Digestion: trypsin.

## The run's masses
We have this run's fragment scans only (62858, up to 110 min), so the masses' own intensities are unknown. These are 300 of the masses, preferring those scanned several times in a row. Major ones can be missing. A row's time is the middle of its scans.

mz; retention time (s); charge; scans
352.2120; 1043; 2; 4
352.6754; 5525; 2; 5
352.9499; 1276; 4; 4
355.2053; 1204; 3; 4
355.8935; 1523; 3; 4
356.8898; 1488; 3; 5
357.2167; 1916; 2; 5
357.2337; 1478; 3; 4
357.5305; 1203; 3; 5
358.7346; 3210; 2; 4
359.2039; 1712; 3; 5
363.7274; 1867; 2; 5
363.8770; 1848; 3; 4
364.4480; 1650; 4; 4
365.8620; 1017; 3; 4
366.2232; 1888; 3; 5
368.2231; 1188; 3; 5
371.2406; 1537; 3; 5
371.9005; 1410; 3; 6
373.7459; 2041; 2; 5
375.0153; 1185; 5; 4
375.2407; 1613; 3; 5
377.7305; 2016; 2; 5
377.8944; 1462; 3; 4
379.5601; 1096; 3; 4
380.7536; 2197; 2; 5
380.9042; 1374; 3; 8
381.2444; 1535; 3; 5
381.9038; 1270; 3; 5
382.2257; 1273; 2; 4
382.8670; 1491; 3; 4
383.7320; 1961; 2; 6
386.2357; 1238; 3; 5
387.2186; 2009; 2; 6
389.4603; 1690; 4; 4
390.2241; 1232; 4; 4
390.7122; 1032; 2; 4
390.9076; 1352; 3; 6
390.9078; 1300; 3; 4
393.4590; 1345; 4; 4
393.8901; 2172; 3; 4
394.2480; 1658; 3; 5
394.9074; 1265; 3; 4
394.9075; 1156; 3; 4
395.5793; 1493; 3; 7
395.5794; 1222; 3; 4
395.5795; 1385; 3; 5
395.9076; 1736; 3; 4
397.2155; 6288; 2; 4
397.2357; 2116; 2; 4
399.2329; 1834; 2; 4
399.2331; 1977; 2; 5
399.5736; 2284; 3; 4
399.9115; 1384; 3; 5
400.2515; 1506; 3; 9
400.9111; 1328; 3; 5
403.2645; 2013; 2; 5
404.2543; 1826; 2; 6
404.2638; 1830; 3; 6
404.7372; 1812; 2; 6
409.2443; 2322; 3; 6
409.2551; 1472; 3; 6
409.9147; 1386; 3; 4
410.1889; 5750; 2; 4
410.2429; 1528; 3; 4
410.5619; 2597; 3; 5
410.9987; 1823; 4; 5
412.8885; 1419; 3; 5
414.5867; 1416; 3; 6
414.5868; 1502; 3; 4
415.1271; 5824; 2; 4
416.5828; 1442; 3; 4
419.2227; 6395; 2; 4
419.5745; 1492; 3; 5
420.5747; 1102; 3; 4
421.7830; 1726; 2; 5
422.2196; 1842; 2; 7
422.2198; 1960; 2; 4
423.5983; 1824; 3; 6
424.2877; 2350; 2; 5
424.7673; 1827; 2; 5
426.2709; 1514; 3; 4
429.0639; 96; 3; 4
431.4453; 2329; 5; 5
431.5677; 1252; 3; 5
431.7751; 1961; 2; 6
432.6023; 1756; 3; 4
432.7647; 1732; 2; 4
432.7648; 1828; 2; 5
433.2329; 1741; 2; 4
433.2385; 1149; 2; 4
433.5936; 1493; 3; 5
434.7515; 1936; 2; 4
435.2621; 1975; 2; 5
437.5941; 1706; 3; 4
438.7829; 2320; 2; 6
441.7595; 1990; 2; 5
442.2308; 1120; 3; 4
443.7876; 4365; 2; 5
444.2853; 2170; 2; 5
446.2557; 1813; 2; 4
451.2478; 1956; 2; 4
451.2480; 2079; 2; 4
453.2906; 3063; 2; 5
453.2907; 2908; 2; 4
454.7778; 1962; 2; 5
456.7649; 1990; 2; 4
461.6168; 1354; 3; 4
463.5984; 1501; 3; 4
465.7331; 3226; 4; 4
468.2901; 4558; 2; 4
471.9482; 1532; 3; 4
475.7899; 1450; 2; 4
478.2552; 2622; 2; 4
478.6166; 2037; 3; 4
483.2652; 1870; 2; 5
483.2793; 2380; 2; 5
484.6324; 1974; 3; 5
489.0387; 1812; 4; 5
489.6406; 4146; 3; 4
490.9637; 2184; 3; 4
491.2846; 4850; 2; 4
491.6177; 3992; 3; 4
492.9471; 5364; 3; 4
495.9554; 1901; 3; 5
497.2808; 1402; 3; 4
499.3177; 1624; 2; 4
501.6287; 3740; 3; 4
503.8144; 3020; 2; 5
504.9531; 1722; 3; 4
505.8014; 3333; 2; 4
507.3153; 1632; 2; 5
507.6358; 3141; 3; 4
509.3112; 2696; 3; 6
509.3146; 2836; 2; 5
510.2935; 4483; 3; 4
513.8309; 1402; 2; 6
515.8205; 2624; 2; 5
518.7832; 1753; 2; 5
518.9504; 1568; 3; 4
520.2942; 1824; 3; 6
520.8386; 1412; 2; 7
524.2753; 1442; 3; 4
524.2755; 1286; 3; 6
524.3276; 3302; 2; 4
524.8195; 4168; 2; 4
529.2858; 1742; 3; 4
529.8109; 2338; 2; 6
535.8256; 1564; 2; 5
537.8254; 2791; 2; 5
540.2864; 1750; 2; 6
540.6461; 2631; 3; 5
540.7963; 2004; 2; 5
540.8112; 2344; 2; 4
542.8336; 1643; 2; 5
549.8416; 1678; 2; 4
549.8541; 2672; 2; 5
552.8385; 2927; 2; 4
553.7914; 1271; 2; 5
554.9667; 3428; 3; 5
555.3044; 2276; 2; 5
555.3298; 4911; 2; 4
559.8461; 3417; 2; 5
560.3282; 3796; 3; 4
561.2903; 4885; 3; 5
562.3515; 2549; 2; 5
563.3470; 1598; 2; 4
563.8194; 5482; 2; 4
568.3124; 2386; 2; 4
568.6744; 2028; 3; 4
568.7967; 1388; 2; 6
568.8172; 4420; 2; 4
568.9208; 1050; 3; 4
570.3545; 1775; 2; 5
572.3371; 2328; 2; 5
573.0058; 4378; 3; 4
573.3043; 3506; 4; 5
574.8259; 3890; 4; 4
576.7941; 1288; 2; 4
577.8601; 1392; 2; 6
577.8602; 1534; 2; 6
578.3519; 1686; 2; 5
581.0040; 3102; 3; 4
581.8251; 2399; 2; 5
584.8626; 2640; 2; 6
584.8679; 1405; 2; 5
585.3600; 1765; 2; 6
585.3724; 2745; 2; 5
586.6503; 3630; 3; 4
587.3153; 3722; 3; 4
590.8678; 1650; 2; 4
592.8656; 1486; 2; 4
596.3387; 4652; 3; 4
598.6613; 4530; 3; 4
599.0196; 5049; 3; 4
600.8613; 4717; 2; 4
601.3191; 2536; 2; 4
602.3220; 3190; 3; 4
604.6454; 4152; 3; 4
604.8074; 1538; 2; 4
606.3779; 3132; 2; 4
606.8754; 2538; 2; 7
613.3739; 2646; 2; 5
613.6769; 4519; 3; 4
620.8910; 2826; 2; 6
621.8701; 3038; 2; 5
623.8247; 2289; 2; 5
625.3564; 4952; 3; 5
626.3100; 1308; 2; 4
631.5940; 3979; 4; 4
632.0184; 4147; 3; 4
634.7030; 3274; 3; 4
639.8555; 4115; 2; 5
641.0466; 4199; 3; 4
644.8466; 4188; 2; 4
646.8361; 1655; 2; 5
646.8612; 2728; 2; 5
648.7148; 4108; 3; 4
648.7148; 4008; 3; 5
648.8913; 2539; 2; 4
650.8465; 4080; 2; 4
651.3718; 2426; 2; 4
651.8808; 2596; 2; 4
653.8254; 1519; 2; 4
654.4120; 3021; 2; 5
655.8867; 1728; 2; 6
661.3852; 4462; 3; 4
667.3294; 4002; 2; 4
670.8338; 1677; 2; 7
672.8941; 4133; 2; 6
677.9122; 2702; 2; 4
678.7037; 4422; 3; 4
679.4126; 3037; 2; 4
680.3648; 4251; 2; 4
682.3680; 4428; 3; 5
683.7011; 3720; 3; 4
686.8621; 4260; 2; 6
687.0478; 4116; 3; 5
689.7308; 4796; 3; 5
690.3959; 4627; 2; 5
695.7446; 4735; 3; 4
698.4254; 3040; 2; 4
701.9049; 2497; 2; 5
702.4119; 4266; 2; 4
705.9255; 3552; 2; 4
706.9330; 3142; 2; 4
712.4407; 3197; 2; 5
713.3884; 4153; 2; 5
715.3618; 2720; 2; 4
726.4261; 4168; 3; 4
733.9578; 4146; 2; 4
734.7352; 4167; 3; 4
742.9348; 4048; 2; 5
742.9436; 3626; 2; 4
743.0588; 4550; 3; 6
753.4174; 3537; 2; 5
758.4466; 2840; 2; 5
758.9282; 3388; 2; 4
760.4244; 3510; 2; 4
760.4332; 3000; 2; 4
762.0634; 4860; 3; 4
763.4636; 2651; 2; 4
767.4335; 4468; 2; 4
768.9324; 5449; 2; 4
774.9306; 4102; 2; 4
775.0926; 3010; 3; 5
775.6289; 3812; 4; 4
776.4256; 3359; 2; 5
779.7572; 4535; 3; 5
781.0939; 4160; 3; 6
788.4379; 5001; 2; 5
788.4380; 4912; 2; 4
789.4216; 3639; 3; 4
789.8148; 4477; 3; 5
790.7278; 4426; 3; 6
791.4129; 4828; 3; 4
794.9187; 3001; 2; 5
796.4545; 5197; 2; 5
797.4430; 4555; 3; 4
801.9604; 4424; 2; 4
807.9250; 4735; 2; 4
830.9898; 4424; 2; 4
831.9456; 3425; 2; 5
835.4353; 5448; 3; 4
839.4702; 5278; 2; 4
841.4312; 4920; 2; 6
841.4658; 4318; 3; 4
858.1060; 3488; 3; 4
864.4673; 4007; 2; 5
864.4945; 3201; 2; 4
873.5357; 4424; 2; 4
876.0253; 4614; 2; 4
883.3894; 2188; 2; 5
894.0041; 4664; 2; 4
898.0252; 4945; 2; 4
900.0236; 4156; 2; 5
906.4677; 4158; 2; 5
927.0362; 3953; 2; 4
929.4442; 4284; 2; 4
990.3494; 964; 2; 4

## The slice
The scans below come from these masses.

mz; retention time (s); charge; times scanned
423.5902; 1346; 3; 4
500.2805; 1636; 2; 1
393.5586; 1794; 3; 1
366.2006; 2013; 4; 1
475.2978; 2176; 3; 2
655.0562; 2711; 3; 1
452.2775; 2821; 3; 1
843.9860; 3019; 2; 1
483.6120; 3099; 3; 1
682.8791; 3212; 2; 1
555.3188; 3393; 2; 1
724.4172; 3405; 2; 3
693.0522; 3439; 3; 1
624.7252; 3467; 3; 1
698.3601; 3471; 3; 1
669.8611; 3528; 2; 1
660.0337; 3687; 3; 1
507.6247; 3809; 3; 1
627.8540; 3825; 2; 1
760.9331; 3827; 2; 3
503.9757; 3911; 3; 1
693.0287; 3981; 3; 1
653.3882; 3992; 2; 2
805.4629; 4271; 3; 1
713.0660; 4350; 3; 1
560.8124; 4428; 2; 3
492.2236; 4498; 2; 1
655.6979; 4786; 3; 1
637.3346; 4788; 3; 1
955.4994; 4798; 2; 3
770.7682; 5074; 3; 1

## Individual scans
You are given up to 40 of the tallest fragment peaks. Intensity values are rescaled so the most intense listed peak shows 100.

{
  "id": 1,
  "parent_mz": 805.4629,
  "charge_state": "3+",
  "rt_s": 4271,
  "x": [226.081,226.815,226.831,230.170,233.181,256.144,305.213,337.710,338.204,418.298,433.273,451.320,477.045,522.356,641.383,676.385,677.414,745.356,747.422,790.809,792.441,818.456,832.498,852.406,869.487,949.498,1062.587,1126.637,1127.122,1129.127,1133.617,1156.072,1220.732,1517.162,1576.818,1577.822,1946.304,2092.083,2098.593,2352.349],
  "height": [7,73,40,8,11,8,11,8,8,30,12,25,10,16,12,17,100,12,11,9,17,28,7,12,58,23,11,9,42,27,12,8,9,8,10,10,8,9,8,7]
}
Annotated peaks: 451.320 (y1), 677.414 (y3), 792.441 (y4), 641.383 (y6++), 418.298 (b1), 676.385 (b3), 747.422 (b4), 818.456 (b5), 949.498 (b6), 1062.587 (b7), 1133.617 (b8), 869.487 (b11++), 305.213 (whole tag)
Interpretation: (+304.21)-IEEAAMLAGK(+304.21)DPEK(+304.21)
How sure: high
Other contenders: none

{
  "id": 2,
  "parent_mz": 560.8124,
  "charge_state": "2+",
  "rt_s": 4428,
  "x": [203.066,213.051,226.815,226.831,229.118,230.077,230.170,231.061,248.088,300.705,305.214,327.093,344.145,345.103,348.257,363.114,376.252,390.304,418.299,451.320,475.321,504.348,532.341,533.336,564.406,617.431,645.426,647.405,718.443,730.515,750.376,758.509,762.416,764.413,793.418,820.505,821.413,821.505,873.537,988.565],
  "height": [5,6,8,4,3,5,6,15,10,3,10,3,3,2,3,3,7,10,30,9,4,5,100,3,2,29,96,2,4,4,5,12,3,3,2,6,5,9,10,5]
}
Annotated peaks: 248.088 (y2), 363.114 (y3), 418.299 (b1), 532.341 (b2), 645.426 (b3), 758.509 (b4), 873.537 (b5), 988.565 (b6), 230.077 (y2-H2O), 231.061 (y2-NH3), 345.103 (y3-H2O), 390.304 (a1), 504.348 (a2), 617.431 (a3), 730.515 (a4), 229.118 (LD internal), 344.145 (LDD internal), 305.214 (whole tag)
Interpretation: (+304.21)-INLLDDN
How sure: high
Other contenders: none

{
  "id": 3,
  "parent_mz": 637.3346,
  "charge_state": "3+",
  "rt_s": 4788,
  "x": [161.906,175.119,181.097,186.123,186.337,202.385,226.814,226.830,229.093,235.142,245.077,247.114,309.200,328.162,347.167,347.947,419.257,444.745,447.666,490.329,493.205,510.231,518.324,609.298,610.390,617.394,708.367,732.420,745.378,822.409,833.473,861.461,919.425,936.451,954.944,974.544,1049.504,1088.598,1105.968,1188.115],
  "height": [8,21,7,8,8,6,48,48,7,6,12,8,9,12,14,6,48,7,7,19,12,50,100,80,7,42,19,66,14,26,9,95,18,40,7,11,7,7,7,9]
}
Annotated peaks: 175.119 (y1), 347.167 (y3), 510.231 (y4), 609.298 (y5), 708.367 (y6), 822.409 (y7), 936.451 (y8), 419.257 (b1), 518.324 (b2), 617.394 (b3), 732.420 (b4), 861.461 (b5), 974.544 (b6), 1088.598 (b7), 493.205 (y4-NH3), 919.425 (y8-NH3), 490.329 (a2), 833.473 (a5), 229.093 (NN internal), 245.077 (DE internal), 328.162 (NNV internal)
Interpretation: (+304.21)-NVVDELNNVVYGDR
How sure: high
Other contenders: none

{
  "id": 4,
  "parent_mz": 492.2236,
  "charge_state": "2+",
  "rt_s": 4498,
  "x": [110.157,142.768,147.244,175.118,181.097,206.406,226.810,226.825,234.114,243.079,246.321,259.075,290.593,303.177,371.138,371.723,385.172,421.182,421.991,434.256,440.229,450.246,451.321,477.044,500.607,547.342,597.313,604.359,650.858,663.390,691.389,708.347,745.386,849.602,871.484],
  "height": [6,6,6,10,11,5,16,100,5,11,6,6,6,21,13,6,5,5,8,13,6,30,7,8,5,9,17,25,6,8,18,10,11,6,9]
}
Annotated peaks: none made
Interpretation: no reliable match

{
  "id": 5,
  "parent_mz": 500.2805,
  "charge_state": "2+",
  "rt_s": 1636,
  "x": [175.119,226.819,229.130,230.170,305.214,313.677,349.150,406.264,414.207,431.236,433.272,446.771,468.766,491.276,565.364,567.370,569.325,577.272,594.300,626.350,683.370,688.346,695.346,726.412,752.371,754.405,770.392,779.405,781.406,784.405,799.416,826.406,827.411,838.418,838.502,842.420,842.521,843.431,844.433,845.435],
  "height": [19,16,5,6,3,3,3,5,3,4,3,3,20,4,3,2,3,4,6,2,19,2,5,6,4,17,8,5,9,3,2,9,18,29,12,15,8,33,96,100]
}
Annotated peaks: 175.119 (y1), 431.236 (y5), 594.300 (y6), 406.264 (b1), 569.325 (b2), 626.350 (b3), 683.370 (b4), 754.405 (b5), 229.130 (y2-NH3), 414.207 (y5-NH3), 577.272 (y6-NH3), 726.412 (a5), 491.276 (precursor-H2O++), 305.214 (whole tag)
Interpretation: (+304.21)-TYGGAAR
How sure: high
Other contenders: none

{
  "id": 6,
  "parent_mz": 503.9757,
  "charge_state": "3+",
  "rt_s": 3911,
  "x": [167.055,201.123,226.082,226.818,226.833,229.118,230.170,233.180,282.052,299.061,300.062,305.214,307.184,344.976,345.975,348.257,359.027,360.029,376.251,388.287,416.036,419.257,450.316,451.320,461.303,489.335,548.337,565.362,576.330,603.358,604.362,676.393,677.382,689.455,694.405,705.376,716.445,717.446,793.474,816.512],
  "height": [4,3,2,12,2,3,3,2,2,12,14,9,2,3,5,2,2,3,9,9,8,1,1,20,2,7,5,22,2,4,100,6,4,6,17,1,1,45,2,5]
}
Annotated peaks: 451.320 (y1), 565.362 (y2), 694.405 (y3), 793.474 (y4), 376.251 (b1), 489.335 (b2), 604.362 (b3), 717.446 (b4), 816.512 (b5), 548.337 (y2-NH3), 676.393 (y3-H2O), 677.382 (y3-NH3), 348.257 (a1), 689.455 (a4), 201.123 (ID-CO internal), 229.118 (ID internal), 305.214 (whole tag)
Interpretation: (+304.21)-AIDIVENK(+304.21)
How sure: high
Other contenders: none

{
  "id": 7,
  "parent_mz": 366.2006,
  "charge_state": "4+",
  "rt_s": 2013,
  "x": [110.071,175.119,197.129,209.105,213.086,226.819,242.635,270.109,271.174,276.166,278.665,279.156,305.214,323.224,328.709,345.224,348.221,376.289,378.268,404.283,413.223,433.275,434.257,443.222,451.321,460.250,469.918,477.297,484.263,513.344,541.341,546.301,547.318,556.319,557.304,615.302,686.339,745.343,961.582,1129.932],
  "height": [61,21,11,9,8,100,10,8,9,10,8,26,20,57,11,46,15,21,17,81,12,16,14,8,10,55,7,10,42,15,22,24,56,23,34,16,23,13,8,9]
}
Annotated peaks: 175.119 (y1), 276.166 (y2), 413.223 (y3), 484.263 (y4), 242.635 (y4++), 615.302 (y5), 686.339 (y6), 433.275 (b2), 110.071 (immonium H), 305.214 (whole tag)
Interpretation: (+304.21)-AGEITAMAHTR
How sure: high
Other contenders: none

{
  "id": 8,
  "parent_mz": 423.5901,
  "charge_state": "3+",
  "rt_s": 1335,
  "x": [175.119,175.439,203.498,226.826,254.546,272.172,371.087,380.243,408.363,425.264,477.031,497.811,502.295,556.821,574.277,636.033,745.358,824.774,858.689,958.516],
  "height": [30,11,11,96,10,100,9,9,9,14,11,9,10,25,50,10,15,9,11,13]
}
Annotated peaks: none made
Interpretation: no confident match

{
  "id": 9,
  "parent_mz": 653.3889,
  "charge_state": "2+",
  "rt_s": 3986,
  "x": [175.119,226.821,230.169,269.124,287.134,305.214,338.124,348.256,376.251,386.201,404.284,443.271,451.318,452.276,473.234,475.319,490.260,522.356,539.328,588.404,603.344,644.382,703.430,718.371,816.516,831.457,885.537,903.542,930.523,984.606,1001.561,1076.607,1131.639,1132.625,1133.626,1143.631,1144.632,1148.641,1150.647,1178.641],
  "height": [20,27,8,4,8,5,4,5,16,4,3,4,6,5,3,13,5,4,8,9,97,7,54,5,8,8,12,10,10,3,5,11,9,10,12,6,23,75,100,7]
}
Annotated peaks: 175.119 (y1), 490.260 (y4), 603.344 (y5), 718.371 (y6), 831.457 (y7), 930.523 (y8), 376.251 (b1), 475.319 (b2), 588.404 (b3), 703.430 (b4), 816.516 (b5), 903.542 (b6), 287.134 (y2-NH3), 386.201 (y3-NH3), 473.234 (y4-NH3), 885.537 (b6-H2O), 984.606 (b7-H2O), 348.256 (a1), 644.382 (precursor-H2O++), 305.214 (whole tag)
Interpretation: (+304.21)-AVLDISVER
How sure: high
Other contenders: none

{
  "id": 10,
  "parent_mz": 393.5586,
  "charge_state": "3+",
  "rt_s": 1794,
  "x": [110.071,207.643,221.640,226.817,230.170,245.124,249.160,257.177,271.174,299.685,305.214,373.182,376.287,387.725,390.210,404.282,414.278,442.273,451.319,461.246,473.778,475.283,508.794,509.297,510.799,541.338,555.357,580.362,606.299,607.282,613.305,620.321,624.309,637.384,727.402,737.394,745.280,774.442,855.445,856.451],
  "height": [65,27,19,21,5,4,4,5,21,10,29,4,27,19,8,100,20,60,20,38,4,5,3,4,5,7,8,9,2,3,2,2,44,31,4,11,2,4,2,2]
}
Annotated peaks: 390.210 (y3), 461.246 (y4), 624.309 (y5), 737.394 (y6), 442.273 (b1), 221.640 (b1++), 555.357 (b2), 245.124 (y2-NH3), 373.182 (y3-NH3), 606.299 (y5-H2O), 607.282 (y5-NH3), 414.278 (a1), 110.071 (immonium H), 305.214 (whole tag)
Interpretation: (+304.21)-HLYAQSR
How sure: fairly high
Other contenders: none

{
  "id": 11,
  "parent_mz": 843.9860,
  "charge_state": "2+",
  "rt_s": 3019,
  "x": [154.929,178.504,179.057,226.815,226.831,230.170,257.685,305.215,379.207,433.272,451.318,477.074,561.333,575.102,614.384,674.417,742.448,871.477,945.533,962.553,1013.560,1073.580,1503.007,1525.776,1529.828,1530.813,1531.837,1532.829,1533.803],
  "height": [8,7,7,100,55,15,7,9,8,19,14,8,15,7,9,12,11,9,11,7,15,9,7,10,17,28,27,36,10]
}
Annotated peaks: 451.318 (y1), 614.384 (y2), 742.448 (y3), 871.477 (y4), 1013.560 (y6), 433.272 (b1), 561.333 (b2), 674.417 (b3), 945.533 (b6), 1073.580 (b7), 305.215 (whole tag)
Interpretation: (+304.21)-QQLAAEQYK(+304.21)
How sure: high
Other contenders: none

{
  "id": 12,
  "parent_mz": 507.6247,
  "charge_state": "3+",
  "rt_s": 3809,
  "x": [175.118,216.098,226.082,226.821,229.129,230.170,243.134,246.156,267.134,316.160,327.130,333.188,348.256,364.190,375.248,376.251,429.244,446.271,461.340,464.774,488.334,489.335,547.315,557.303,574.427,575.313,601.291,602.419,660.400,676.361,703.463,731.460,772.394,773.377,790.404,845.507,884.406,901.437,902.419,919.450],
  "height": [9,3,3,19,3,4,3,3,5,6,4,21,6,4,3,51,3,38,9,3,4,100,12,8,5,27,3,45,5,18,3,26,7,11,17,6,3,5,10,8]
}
Annotated peaks: 175.118 (y1), 246.156 (y2), 333.188 (y3), 446.271 (y4), 575.313 (y5), 676.361 (y6), 790.404 (y7), 919.450 (y8), 376.251 (b1), 489.335 (b2), 602.419 (b3), 731.460 (b4), 845.507 (b5), 229.129 (y2-NH3), 316.160 (y3-NH3), 429.244 (y4-NH3), 557.303 (y5-H2O), 772.394 (y7-H2O), 773.377 (y7-NH3), 901.437 (y8-H2O), 902.419 (y8-NH3), 348.256 (a1), 461.340 (a2), 574.427 (a3), 703.463 (a4), 216.098 (NT internal), 243.134 (LE internal)
Interpretation: (+304.21)-ALLENTELSAR
How sure: high
Other contenders: none

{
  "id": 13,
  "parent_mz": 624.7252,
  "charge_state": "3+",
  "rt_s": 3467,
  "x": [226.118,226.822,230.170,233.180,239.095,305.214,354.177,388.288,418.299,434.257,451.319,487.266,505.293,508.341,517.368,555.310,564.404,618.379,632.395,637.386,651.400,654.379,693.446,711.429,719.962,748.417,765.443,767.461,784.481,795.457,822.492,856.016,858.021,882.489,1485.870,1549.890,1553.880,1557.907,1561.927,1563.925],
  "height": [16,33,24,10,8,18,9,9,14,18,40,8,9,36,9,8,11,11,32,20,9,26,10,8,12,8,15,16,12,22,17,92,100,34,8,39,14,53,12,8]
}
Annotated peaks: 451.319 (y1), 564.404 (y2), 693.446 (y3), 822.492 (y4), 719.962 (y7++), 434.257 (b1), 505.293 (b2), 618.379 (b3), 711.429 (b7++), 305.214 (whole tag)
Interpretation: (+304.21)-EALK(+304.21)EEIK(+304.21)
How sure: high
Other contenders: none

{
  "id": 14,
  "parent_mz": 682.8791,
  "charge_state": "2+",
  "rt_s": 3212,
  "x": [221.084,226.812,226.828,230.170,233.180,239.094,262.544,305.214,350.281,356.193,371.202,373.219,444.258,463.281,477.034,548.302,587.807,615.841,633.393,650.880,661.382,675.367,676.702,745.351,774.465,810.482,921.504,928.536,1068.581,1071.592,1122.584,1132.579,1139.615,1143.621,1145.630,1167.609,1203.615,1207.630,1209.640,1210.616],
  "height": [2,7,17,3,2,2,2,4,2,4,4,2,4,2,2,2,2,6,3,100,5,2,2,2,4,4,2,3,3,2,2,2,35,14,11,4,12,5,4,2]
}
Annotated peaks: 373.219 (y3), 444.258 (y4), 548.302 (b3), 661.382 (b4), 774.465 (b5), 921.504 (b6), 356.193 (y3-NH3), 810.482 (y8-CH4SO), 928.536 (b7-CH4SO), 1071.592 (b8-H2O), 463.281 (a2), 633.393 (a4), 650.880 (precursor-CH4SO++), 305.214 (whole tag)
Interpretation: (+304.21)-GEGLLM(+15.99)APTR
How sure: fairly high
Other contenders: none

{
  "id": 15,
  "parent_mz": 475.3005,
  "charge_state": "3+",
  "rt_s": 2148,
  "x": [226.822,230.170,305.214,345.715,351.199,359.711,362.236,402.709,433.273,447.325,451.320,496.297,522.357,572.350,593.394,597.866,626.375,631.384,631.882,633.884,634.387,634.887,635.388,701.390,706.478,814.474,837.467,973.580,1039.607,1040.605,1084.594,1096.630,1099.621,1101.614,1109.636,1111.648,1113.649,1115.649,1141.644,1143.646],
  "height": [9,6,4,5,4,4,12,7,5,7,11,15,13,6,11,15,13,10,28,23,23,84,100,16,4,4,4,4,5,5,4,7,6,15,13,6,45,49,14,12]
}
Annotated peaks: 451.320 (y1), 522.357 (y2), 593.394 (y3), 706.478 (y4), 433.273 (b1), 359.711 (b3++), 973.580 (b6), 572.350 (b2-NH3), 701.390 (b3-NH3), 351.199 (b3-NH3++), 814.474 (b4-NH3), 305.214 (whole tag)
Interpretation: (+304.21)-QREIAAK(+304.21)
How sure: fairly high
Other contenders: none

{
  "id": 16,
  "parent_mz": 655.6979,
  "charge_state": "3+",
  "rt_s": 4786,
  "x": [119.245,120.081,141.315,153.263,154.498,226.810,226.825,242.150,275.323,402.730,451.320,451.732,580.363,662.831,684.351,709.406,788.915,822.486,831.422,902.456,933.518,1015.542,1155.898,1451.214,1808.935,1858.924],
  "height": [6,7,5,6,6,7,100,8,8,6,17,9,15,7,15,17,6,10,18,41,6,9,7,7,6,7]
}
Annotated peaks: 451.320 (y1), 580.363 (y2), 709.406 (y3), 822.486 (y4), 684.351 (b3), 831.422 (b4), 902.456 (b5), 1015.542 (b6), 933.518 (y5-NH3), 242.150 (LQ internal), 120.081 (immonium F)
Interpretation: (+304.21)-YSEFALQLEEK(+304.21)
How sure: high
Other contenders: none

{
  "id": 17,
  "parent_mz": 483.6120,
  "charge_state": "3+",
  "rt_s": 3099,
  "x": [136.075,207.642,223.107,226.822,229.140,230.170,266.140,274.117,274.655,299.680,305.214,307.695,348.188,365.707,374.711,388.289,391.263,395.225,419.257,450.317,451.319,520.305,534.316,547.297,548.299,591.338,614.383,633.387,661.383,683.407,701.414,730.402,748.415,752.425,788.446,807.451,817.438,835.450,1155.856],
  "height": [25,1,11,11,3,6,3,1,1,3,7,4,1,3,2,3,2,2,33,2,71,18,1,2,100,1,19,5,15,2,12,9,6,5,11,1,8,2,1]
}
Annotated peaks: 451.319 (y1), 614.383 (y2), 307.695 (y2++), 701.414 (y3), 788.446 (y4), 419.257 (b1), 548.299 (b2), 661.383 (b3), 748.415 (b4), 835.450 (b5), 683.407 (y3-H2O), 730.402 (b4-H2O), 817.438 (b5-H2O), 391.263 (a1), 520.305 (a2), 633.387 (a3), 807.451 (a5), 136.075 (immonium Y), 305.214 (whole tag)
Interpretation: (+304.21)-NELSSYK(+304.21)
How sure: high
Other contenders: none

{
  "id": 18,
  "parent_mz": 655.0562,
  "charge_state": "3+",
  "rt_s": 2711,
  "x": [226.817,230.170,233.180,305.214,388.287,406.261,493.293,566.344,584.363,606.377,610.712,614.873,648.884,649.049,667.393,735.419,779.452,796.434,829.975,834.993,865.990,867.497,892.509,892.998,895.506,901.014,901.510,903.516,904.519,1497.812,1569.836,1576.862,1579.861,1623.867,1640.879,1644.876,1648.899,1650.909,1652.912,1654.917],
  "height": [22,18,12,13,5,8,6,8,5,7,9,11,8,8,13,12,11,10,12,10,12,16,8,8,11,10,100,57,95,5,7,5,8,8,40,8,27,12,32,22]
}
Annotated peaks: 566.344 (y2), 667.393 (y3), 796.434 (y4), 614.873 (y5++), 779.452 (y8++), 406.261 (b1), 493.293 (b2), 606.377 (b3), 735.419 (b4), 584.363 (b5++), 648.884 (b6++), 649.049 (precursor-H2O+++), 305.214 (whole tag)
Interpretation: (+304.21)-TSIEK(+304.21)ETK(+304.21)D
How sure: high
Other contenders: none

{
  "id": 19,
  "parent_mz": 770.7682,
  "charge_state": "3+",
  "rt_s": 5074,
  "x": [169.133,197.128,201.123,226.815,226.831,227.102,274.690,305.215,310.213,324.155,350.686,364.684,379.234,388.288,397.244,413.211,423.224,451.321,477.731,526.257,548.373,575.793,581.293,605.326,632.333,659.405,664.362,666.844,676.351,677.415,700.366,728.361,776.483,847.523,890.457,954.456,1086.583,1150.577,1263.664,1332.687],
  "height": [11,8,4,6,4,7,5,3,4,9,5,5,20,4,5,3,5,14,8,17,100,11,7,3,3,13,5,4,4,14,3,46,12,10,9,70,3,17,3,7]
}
Annotated peaks: 451.321 (y1), 548.373 (y2), 274.690 (y2++), 677.415 (y3), 776.483 (y4), 847.523 (y5), 581.293 (b2), 728.361 (b3), 954.456 (b5), 1150.577 (b7), 1263.664 (b8), 659.405 (y3-H2O), 664.362 (b3-CH4SO), 890.457 (b5-CH4SO), 1086.583 (b7-CH4SO), 1332.687 (b9-H2O), 700.366 (a3), 169.133 (PV-CO internal), 197.128 (PV internal), 201.123 (IS internal), 227.102 (PE internal), 310.213 (PVI internal), 324.155 (PEP internal), 397.244 (PVIS internal), 423.224 (PEPV internal), 305.215 (whole tag)
Interpretation: (+304.21)-M(+15.99)EFPEPVISIAVEPK(+304.21)
How sure: high
Other contenders: none

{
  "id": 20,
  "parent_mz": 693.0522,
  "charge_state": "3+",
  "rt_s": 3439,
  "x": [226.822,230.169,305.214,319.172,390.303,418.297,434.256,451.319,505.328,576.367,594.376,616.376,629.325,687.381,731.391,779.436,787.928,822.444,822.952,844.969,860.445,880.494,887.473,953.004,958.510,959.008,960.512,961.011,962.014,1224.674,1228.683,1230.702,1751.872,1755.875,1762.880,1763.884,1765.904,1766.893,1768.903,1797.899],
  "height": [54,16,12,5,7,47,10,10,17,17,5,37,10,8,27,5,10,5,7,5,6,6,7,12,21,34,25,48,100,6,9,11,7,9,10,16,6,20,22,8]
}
Annotated peaks: 319.172 (y3), 616.376 (y6), 860.445 (y8), 822.444 (y12++), 434.256 (b1), 787.928 (b8++), 687.381 (precursor-NH3+++), 305.214 (whole tag), 822.952 (y12++ isotope)
Interpretation: (+304.21)-ESYTK(+304.21)EDLLASGR
How sure: high
Other contenders: none

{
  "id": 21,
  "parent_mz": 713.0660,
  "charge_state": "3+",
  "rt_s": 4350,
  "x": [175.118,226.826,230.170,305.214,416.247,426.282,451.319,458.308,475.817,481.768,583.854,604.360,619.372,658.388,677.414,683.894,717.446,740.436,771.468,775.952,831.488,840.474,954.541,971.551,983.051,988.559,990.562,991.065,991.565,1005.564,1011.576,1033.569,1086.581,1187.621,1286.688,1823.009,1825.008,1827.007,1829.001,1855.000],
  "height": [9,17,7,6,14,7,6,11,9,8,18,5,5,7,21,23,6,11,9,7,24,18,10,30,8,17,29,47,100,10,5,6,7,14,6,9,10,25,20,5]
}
Annotated peaks: 451.319 (y1), 677.414 (y3), 604.360 (b3), 717.446 (b4), 831.488 (b6), 1033.569 (b8), 1005.564 (a8), 305.214 (whole tag)
Interpretation: (+304.21)-GEILGGMAAVEQPEK(+304.21)
How sure: fairly high
Other contenders: none

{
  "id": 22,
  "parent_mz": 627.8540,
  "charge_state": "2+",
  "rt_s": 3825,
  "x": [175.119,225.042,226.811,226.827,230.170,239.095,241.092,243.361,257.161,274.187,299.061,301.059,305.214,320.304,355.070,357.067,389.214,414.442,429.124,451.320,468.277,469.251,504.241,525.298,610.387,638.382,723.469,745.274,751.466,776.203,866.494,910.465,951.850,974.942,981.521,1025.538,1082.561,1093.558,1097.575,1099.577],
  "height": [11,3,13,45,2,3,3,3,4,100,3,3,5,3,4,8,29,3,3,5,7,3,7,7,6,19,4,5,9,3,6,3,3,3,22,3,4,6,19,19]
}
Annotated peaks: 175.119 (y1), 274.187 (y2), 389.214 (y3), 504.241 (y4), 468.277 (b1), 525.298 (b2), 638.382 (b3), 751.466 (b4), 866.494 (b5), 981.521 (b6), 257.161 (y2-NH3), 610.387 (a3), 723.469 (a4), 305.214 (whole tag)
Interpretation: (+304.21)-YGLLN(+0.98)DVR
How sure: high
Other contenders: none

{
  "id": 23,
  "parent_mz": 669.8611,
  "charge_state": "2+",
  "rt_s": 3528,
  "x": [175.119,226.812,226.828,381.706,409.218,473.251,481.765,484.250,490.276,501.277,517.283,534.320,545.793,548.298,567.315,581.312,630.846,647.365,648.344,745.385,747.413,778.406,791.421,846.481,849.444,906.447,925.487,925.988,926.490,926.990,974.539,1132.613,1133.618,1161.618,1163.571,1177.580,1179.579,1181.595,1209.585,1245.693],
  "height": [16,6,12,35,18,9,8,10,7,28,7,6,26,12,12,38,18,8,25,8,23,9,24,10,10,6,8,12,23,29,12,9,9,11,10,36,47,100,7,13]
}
Annotated peaks: 175.119 (y1), 490.276 (y4), 791.421 (y7), 906.447 (y8), 548.298 (b2), 647.365 (b3), 778.406 (b4), 849.444 (b5), 473.251 (y4-NH3)
Interpretation: (+304.21)-QDVMAPAFR
How sure: fairly high
Other contenders: none
Likely interfering peptide: (+304.21)-RGEDISAGAVVFPAGTR, charge 3, m/z 669.70; its peaks: 501.277 (y5), 648.344 (y6), 747.413 (y7), 846.481 (y8), 974.539 (y10), 1132.613 (y12), 1161.618 (b9), 1245.693 (y13)

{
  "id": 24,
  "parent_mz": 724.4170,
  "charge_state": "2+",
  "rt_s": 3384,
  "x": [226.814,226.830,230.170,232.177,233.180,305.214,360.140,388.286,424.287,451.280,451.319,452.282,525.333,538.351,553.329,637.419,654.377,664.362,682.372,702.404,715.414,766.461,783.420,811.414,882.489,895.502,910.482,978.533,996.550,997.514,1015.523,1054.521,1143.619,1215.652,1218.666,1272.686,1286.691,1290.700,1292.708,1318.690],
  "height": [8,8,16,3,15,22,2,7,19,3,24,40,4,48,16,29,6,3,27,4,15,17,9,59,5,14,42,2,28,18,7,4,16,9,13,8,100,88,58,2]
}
Annotated peaks: 451.319 (y1), 538.351 (y2), 637.419 (y3), 766.461 (y4), 895.502 (y5), 996.550 (y6), 452.282 (b1), 553.329 (b2), 682.372 (b3), 811.414 (b4), 910.482 (b5), 997.514 (b6), 978.533 (y6-H2O), 664.362 (b3-H2O), 424.287 (a1), 525.333 (a2), 654.377 (a3), 783.420 (a4), 882.489 (a5), 715.414 (precursor-H2O++), 360.140 (TEE internal), 305.214 (whole tag)
Interpretation: (+304.21)-FTEEVSK(+304.21)
How sure: high
Other contenders: none

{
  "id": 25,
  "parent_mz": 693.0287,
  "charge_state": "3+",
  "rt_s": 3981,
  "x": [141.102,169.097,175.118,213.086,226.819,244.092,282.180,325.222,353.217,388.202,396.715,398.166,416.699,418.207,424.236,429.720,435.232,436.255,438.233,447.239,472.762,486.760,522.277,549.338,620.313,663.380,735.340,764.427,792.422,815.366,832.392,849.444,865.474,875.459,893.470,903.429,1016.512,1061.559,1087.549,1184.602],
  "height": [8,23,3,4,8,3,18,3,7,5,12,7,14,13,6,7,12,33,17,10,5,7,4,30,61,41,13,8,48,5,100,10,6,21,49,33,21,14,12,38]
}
Annotated peaks: 175.118 (y1), 435.232 (y3), 620.313 (y5), 735.340 (y6), 832.392 (y7), 416.699 (y7++), 903.429 (y8), 1016.512 (y9), 1087.549 (y10), 1184.602 (y11), 436.255 (b1), 549.338 (b2), 663.380 (b3), 792.422 (b4), 893.470 (b5), 1061.559 (b7), 418.207 (y3-NH3), 815.366 (y7-NH3), 875.459 (b5-H2O), 764.427 (a4), 865.474 (a5), 141.102 (PA-CO internal), 169.097 (PA internal), 213.086 (PD internal), 244.092 (NE internal), 282.180 (PAL internal), 353.217 (PALA internal), 398.166 (PDGQ internal)
Interpretation: (+304.21)-MLNETPALAPDGQPYR
How sure: high
Other contenders: none

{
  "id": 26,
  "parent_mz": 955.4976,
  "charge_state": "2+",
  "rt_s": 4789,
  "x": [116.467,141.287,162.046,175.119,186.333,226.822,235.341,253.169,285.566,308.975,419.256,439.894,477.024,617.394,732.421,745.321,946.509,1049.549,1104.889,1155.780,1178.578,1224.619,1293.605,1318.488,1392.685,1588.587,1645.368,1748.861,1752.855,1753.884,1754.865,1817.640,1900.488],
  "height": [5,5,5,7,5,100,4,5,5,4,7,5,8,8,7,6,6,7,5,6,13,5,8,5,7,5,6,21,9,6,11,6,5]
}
The same neutral mass as scan 3, in a different charge state and at about the same time. Recurring here: scan 3's b1, b3, b4 and y1.
Annotated peaks: 175.119 (y1), 1178.578 (y10), 1293.605 (y11), 1392.685 (y12), 419.256 (b1), 617.394 (b3), 732.421 (b4)
Interpretation: (+304.21)-NVVDELNNVVYGDR
How sure: fairly high
Other contenders: none

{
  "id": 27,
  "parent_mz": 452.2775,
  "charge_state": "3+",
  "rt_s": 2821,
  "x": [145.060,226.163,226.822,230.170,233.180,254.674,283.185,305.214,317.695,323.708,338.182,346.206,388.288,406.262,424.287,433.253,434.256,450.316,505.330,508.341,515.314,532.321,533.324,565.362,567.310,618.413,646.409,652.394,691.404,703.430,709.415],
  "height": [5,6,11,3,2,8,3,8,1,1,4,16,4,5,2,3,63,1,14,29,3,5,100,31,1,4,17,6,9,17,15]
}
Annotated peaks: 226.163 (y1++), 508.341 (y2), 254.674 (y2++), 565.362 (y3), 283.185 (y3++), 652.394 (y4), 709.415 (y5), 434.256 (b1), 533.324 (b2), 646.409 (b3), 703.430 (b4), 317.695 (y4-H2O++), 691.404 (y5-H2O), 346.206 (y5-H2O++), 515.314 (b2-H2O), 406.262 (a1), 505.330 (a2), 618.413 (a3), 145.060 (GS internal), 305.214 (whole tag)
Interpretation: (+304.21)-EVIGSGGK(+304.21)
How sure: high
Other contenders: none

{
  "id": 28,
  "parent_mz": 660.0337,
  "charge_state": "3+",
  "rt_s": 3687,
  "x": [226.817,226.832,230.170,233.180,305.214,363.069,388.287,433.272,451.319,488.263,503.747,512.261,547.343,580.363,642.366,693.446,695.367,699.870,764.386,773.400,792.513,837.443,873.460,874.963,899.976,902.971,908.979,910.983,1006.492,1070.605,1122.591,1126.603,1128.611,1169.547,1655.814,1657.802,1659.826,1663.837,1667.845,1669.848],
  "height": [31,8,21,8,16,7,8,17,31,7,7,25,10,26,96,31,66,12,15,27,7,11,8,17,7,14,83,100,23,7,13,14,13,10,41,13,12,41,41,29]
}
Annotated peaks: 451.319 (y1), 580.363 (y2), 693.446 (y3), 792.513 (y4), 1070.605 (y6), 642.366 (y8++), 433.272 (b1), 695.367 (b3), 512.261 (b6++), 699.870 (b9++), 764.386 (b10++), 1006.492 (b6-NH3), 503.747 (b6-NH3++), 1169.547 (b7-NH3), 305.214 (whole tag)
Interpretation: (+304.21)-QFDGRDYVLEK(+304.21)
How sure: high
Other contenders: none

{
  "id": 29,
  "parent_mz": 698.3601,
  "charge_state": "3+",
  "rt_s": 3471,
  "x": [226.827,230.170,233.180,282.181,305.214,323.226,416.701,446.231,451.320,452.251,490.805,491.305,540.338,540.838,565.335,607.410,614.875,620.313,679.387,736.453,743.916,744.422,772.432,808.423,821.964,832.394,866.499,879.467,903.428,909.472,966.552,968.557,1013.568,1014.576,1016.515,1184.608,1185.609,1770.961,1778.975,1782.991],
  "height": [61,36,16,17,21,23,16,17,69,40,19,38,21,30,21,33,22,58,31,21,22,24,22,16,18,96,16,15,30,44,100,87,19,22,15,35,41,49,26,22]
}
Relative to scan 25, the neutral mass is about 15.99 Da heavier. Recurring here: that scan's y5, y7, y7++, y8, y9 and y11. Shifted by that mass: scan 25's b1 to 452.251, b2 to 565.335, b3 to 679.387, b4 to 808.423, b5 to 909.472.
Annotated peaks: 620.313 (y5), 832.394 (y7), 416.701 (y7++), 903.428 (y8), 1016.515 (y9), 1184.608 (y11), 452.251 (b1), 565.335 (b2), 679.387 (b3), 808.423 (b4), 909.472 (b5), 744.422 (b4-CH4SO), 282.181 (PAL internal), 305.214 (whole tag), 1185.609 (y11 isotope)
Interpretation: (+304.21)-M(+15.99)LNETPALAPDGQPYR
How sure: high
Other contenders: none

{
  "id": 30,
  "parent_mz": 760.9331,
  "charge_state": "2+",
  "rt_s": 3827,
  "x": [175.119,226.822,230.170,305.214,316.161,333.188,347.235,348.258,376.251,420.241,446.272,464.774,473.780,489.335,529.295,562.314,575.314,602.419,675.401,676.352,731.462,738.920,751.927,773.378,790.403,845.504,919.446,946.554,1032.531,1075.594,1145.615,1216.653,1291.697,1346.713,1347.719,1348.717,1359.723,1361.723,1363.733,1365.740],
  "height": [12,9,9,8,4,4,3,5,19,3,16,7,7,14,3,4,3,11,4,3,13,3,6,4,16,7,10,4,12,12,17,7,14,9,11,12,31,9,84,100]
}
Same neutral mass as scan 12, at another charge and at about the same time. The peaks in common include scan 12's b4, b5, y1, y3, y4, y5, y7 and y8.
Annotated peaks: 175.119 (y1), 333.188 (y3), 446.272 (y4), 575.314 (y5), 790.403 (y7), 919.446 (y8), 1032.531 (y9), 1145.615 (y10), 376.251 (b1), 489.335 (b2), 602.419 (b3), 731.462 (b4), 845.504 (b5), 946.554 (b6), 1075.594 (b7), 316.161 (y3-NH3), 773.378 (y7-NH3), 348.258 (a1), 751.927 (precursor-H2O++), 305.214 (whole tag)
Interpretation: (+304.21)-ALLENTELSAR
How sure: high
Other contenders: none

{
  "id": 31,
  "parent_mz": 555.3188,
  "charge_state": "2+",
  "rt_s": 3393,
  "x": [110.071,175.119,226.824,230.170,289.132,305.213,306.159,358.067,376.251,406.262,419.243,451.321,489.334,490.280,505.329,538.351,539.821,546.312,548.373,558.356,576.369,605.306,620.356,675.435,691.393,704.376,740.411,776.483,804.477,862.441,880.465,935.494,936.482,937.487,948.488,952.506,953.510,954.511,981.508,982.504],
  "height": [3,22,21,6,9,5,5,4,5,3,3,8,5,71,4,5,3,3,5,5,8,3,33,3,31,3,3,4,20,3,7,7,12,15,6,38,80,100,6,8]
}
Annotated peaks: 175.119 (y1), 306.159 (y2), 419.243 (y3), 490.280 (y4), 605.306 (y5), 704.376 (y6), 406.262 (b1), 505.329 (b2), 620.356 (b3), 691.393 (b4), 804.477 (b5), 289.132 (y2-NH3), 776.483 (a5), 546.312 (precursor-H2O++), 305.213 (whole tag)
Interpretation: (+304.21)-TVDALMR
How sure: high
Other contenders: none

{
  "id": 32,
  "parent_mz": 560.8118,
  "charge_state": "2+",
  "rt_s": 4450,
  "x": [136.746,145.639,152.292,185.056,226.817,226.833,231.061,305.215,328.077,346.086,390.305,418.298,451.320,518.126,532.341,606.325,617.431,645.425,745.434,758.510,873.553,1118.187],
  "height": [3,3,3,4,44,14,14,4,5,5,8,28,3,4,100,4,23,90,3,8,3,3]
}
The same precursor as scan 2 and at about the same time. Recurring here: scan 2's b1, b2, b3 and b4.
Annotated peaks: 418.298 (b1), 532.341 (b2), 645.425 (b3), 758.510 (b4), 231.061 (y2-NH3), 346.086 (y3-NH3), 390.305 (a1), 617.431 (a3), 305.215 (whole tag)
Interpretation: (+304.21)-INLLDDN
How sure: fairly high
Other contenders: none

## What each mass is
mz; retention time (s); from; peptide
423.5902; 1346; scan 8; unassigned
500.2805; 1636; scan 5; (+304.21)-TYGGAAR
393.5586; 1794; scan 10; (+304.21)-HLYAQSR
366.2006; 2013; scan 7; (+304.21)-AGEITAMAHTR
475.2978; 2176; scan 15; (+304.21)-QREIAAK(+304.21)
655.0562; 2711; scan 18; (+304.21)-TSIEK(+304.21)ETK(+304.21)D
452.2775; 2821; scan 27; (+304.21)-EVIGSGGK(+304.21)
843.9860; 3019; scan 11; (+304.21)-QQLAAEQYK(+304.21)
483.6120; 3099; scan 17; (+304.21)-NELSSYK(+304.21)
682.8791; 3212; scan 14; (+304.21)-GEGLLM(+15.99)APTR
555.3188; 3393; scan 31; (+304.21)-TVDALMR
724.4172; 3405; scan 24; (+304.21)-FTEEVSK(+304.21)
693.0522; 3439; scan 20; (+304.21)-ESYTK(+304.21)EDLLASGR
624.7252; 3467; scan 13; (+304.21)-EALK(+304.21)EEIK(+304.21)
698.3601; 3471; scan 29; (+304.21)-M(+15.99)LNETPALAPDGQPYR
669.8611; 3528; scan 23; (+304.21)-QDVMAPAFR
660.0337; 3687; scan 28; (+304.21)-QFDGRDYVLEK(+304.21)
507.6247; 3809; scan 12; (+304.21)-ALLENTELSAR
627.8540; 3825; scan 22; (+304.21)-YGLLN(+0.98)DVR
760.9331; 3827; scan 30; (+304.21)-ALLENTELSAR
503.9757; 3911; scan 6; (+304.21)-AIDIVENK(+304.21)
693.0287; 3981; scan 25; (+304.21)-MLNETPALAPDGQPYR
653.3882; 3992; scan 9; (+304.21)-AVLDISVER
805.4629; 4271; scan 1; (+304.21)-IEEAAMLAGK(+304.21)DPEK(+304.21)
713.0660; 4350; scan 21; (+304.21)-GEILGGMAAVEQPEK(+304.21)
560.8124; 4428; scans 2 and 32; (+304.21)-INLLDDN
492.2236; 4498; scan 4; unassigned
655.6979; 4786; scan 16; (+304.21)-YSEFALQLEEK(+304.21)
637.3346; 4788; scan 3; (+304.21)-NVVDELNNVVYGDR
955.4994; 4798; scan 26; (+304.21)-NVVDELNNVVYGDR
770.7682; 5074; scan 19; (+304.21)-M(+15.99)EFPEPVISIAVEPK(+304.21)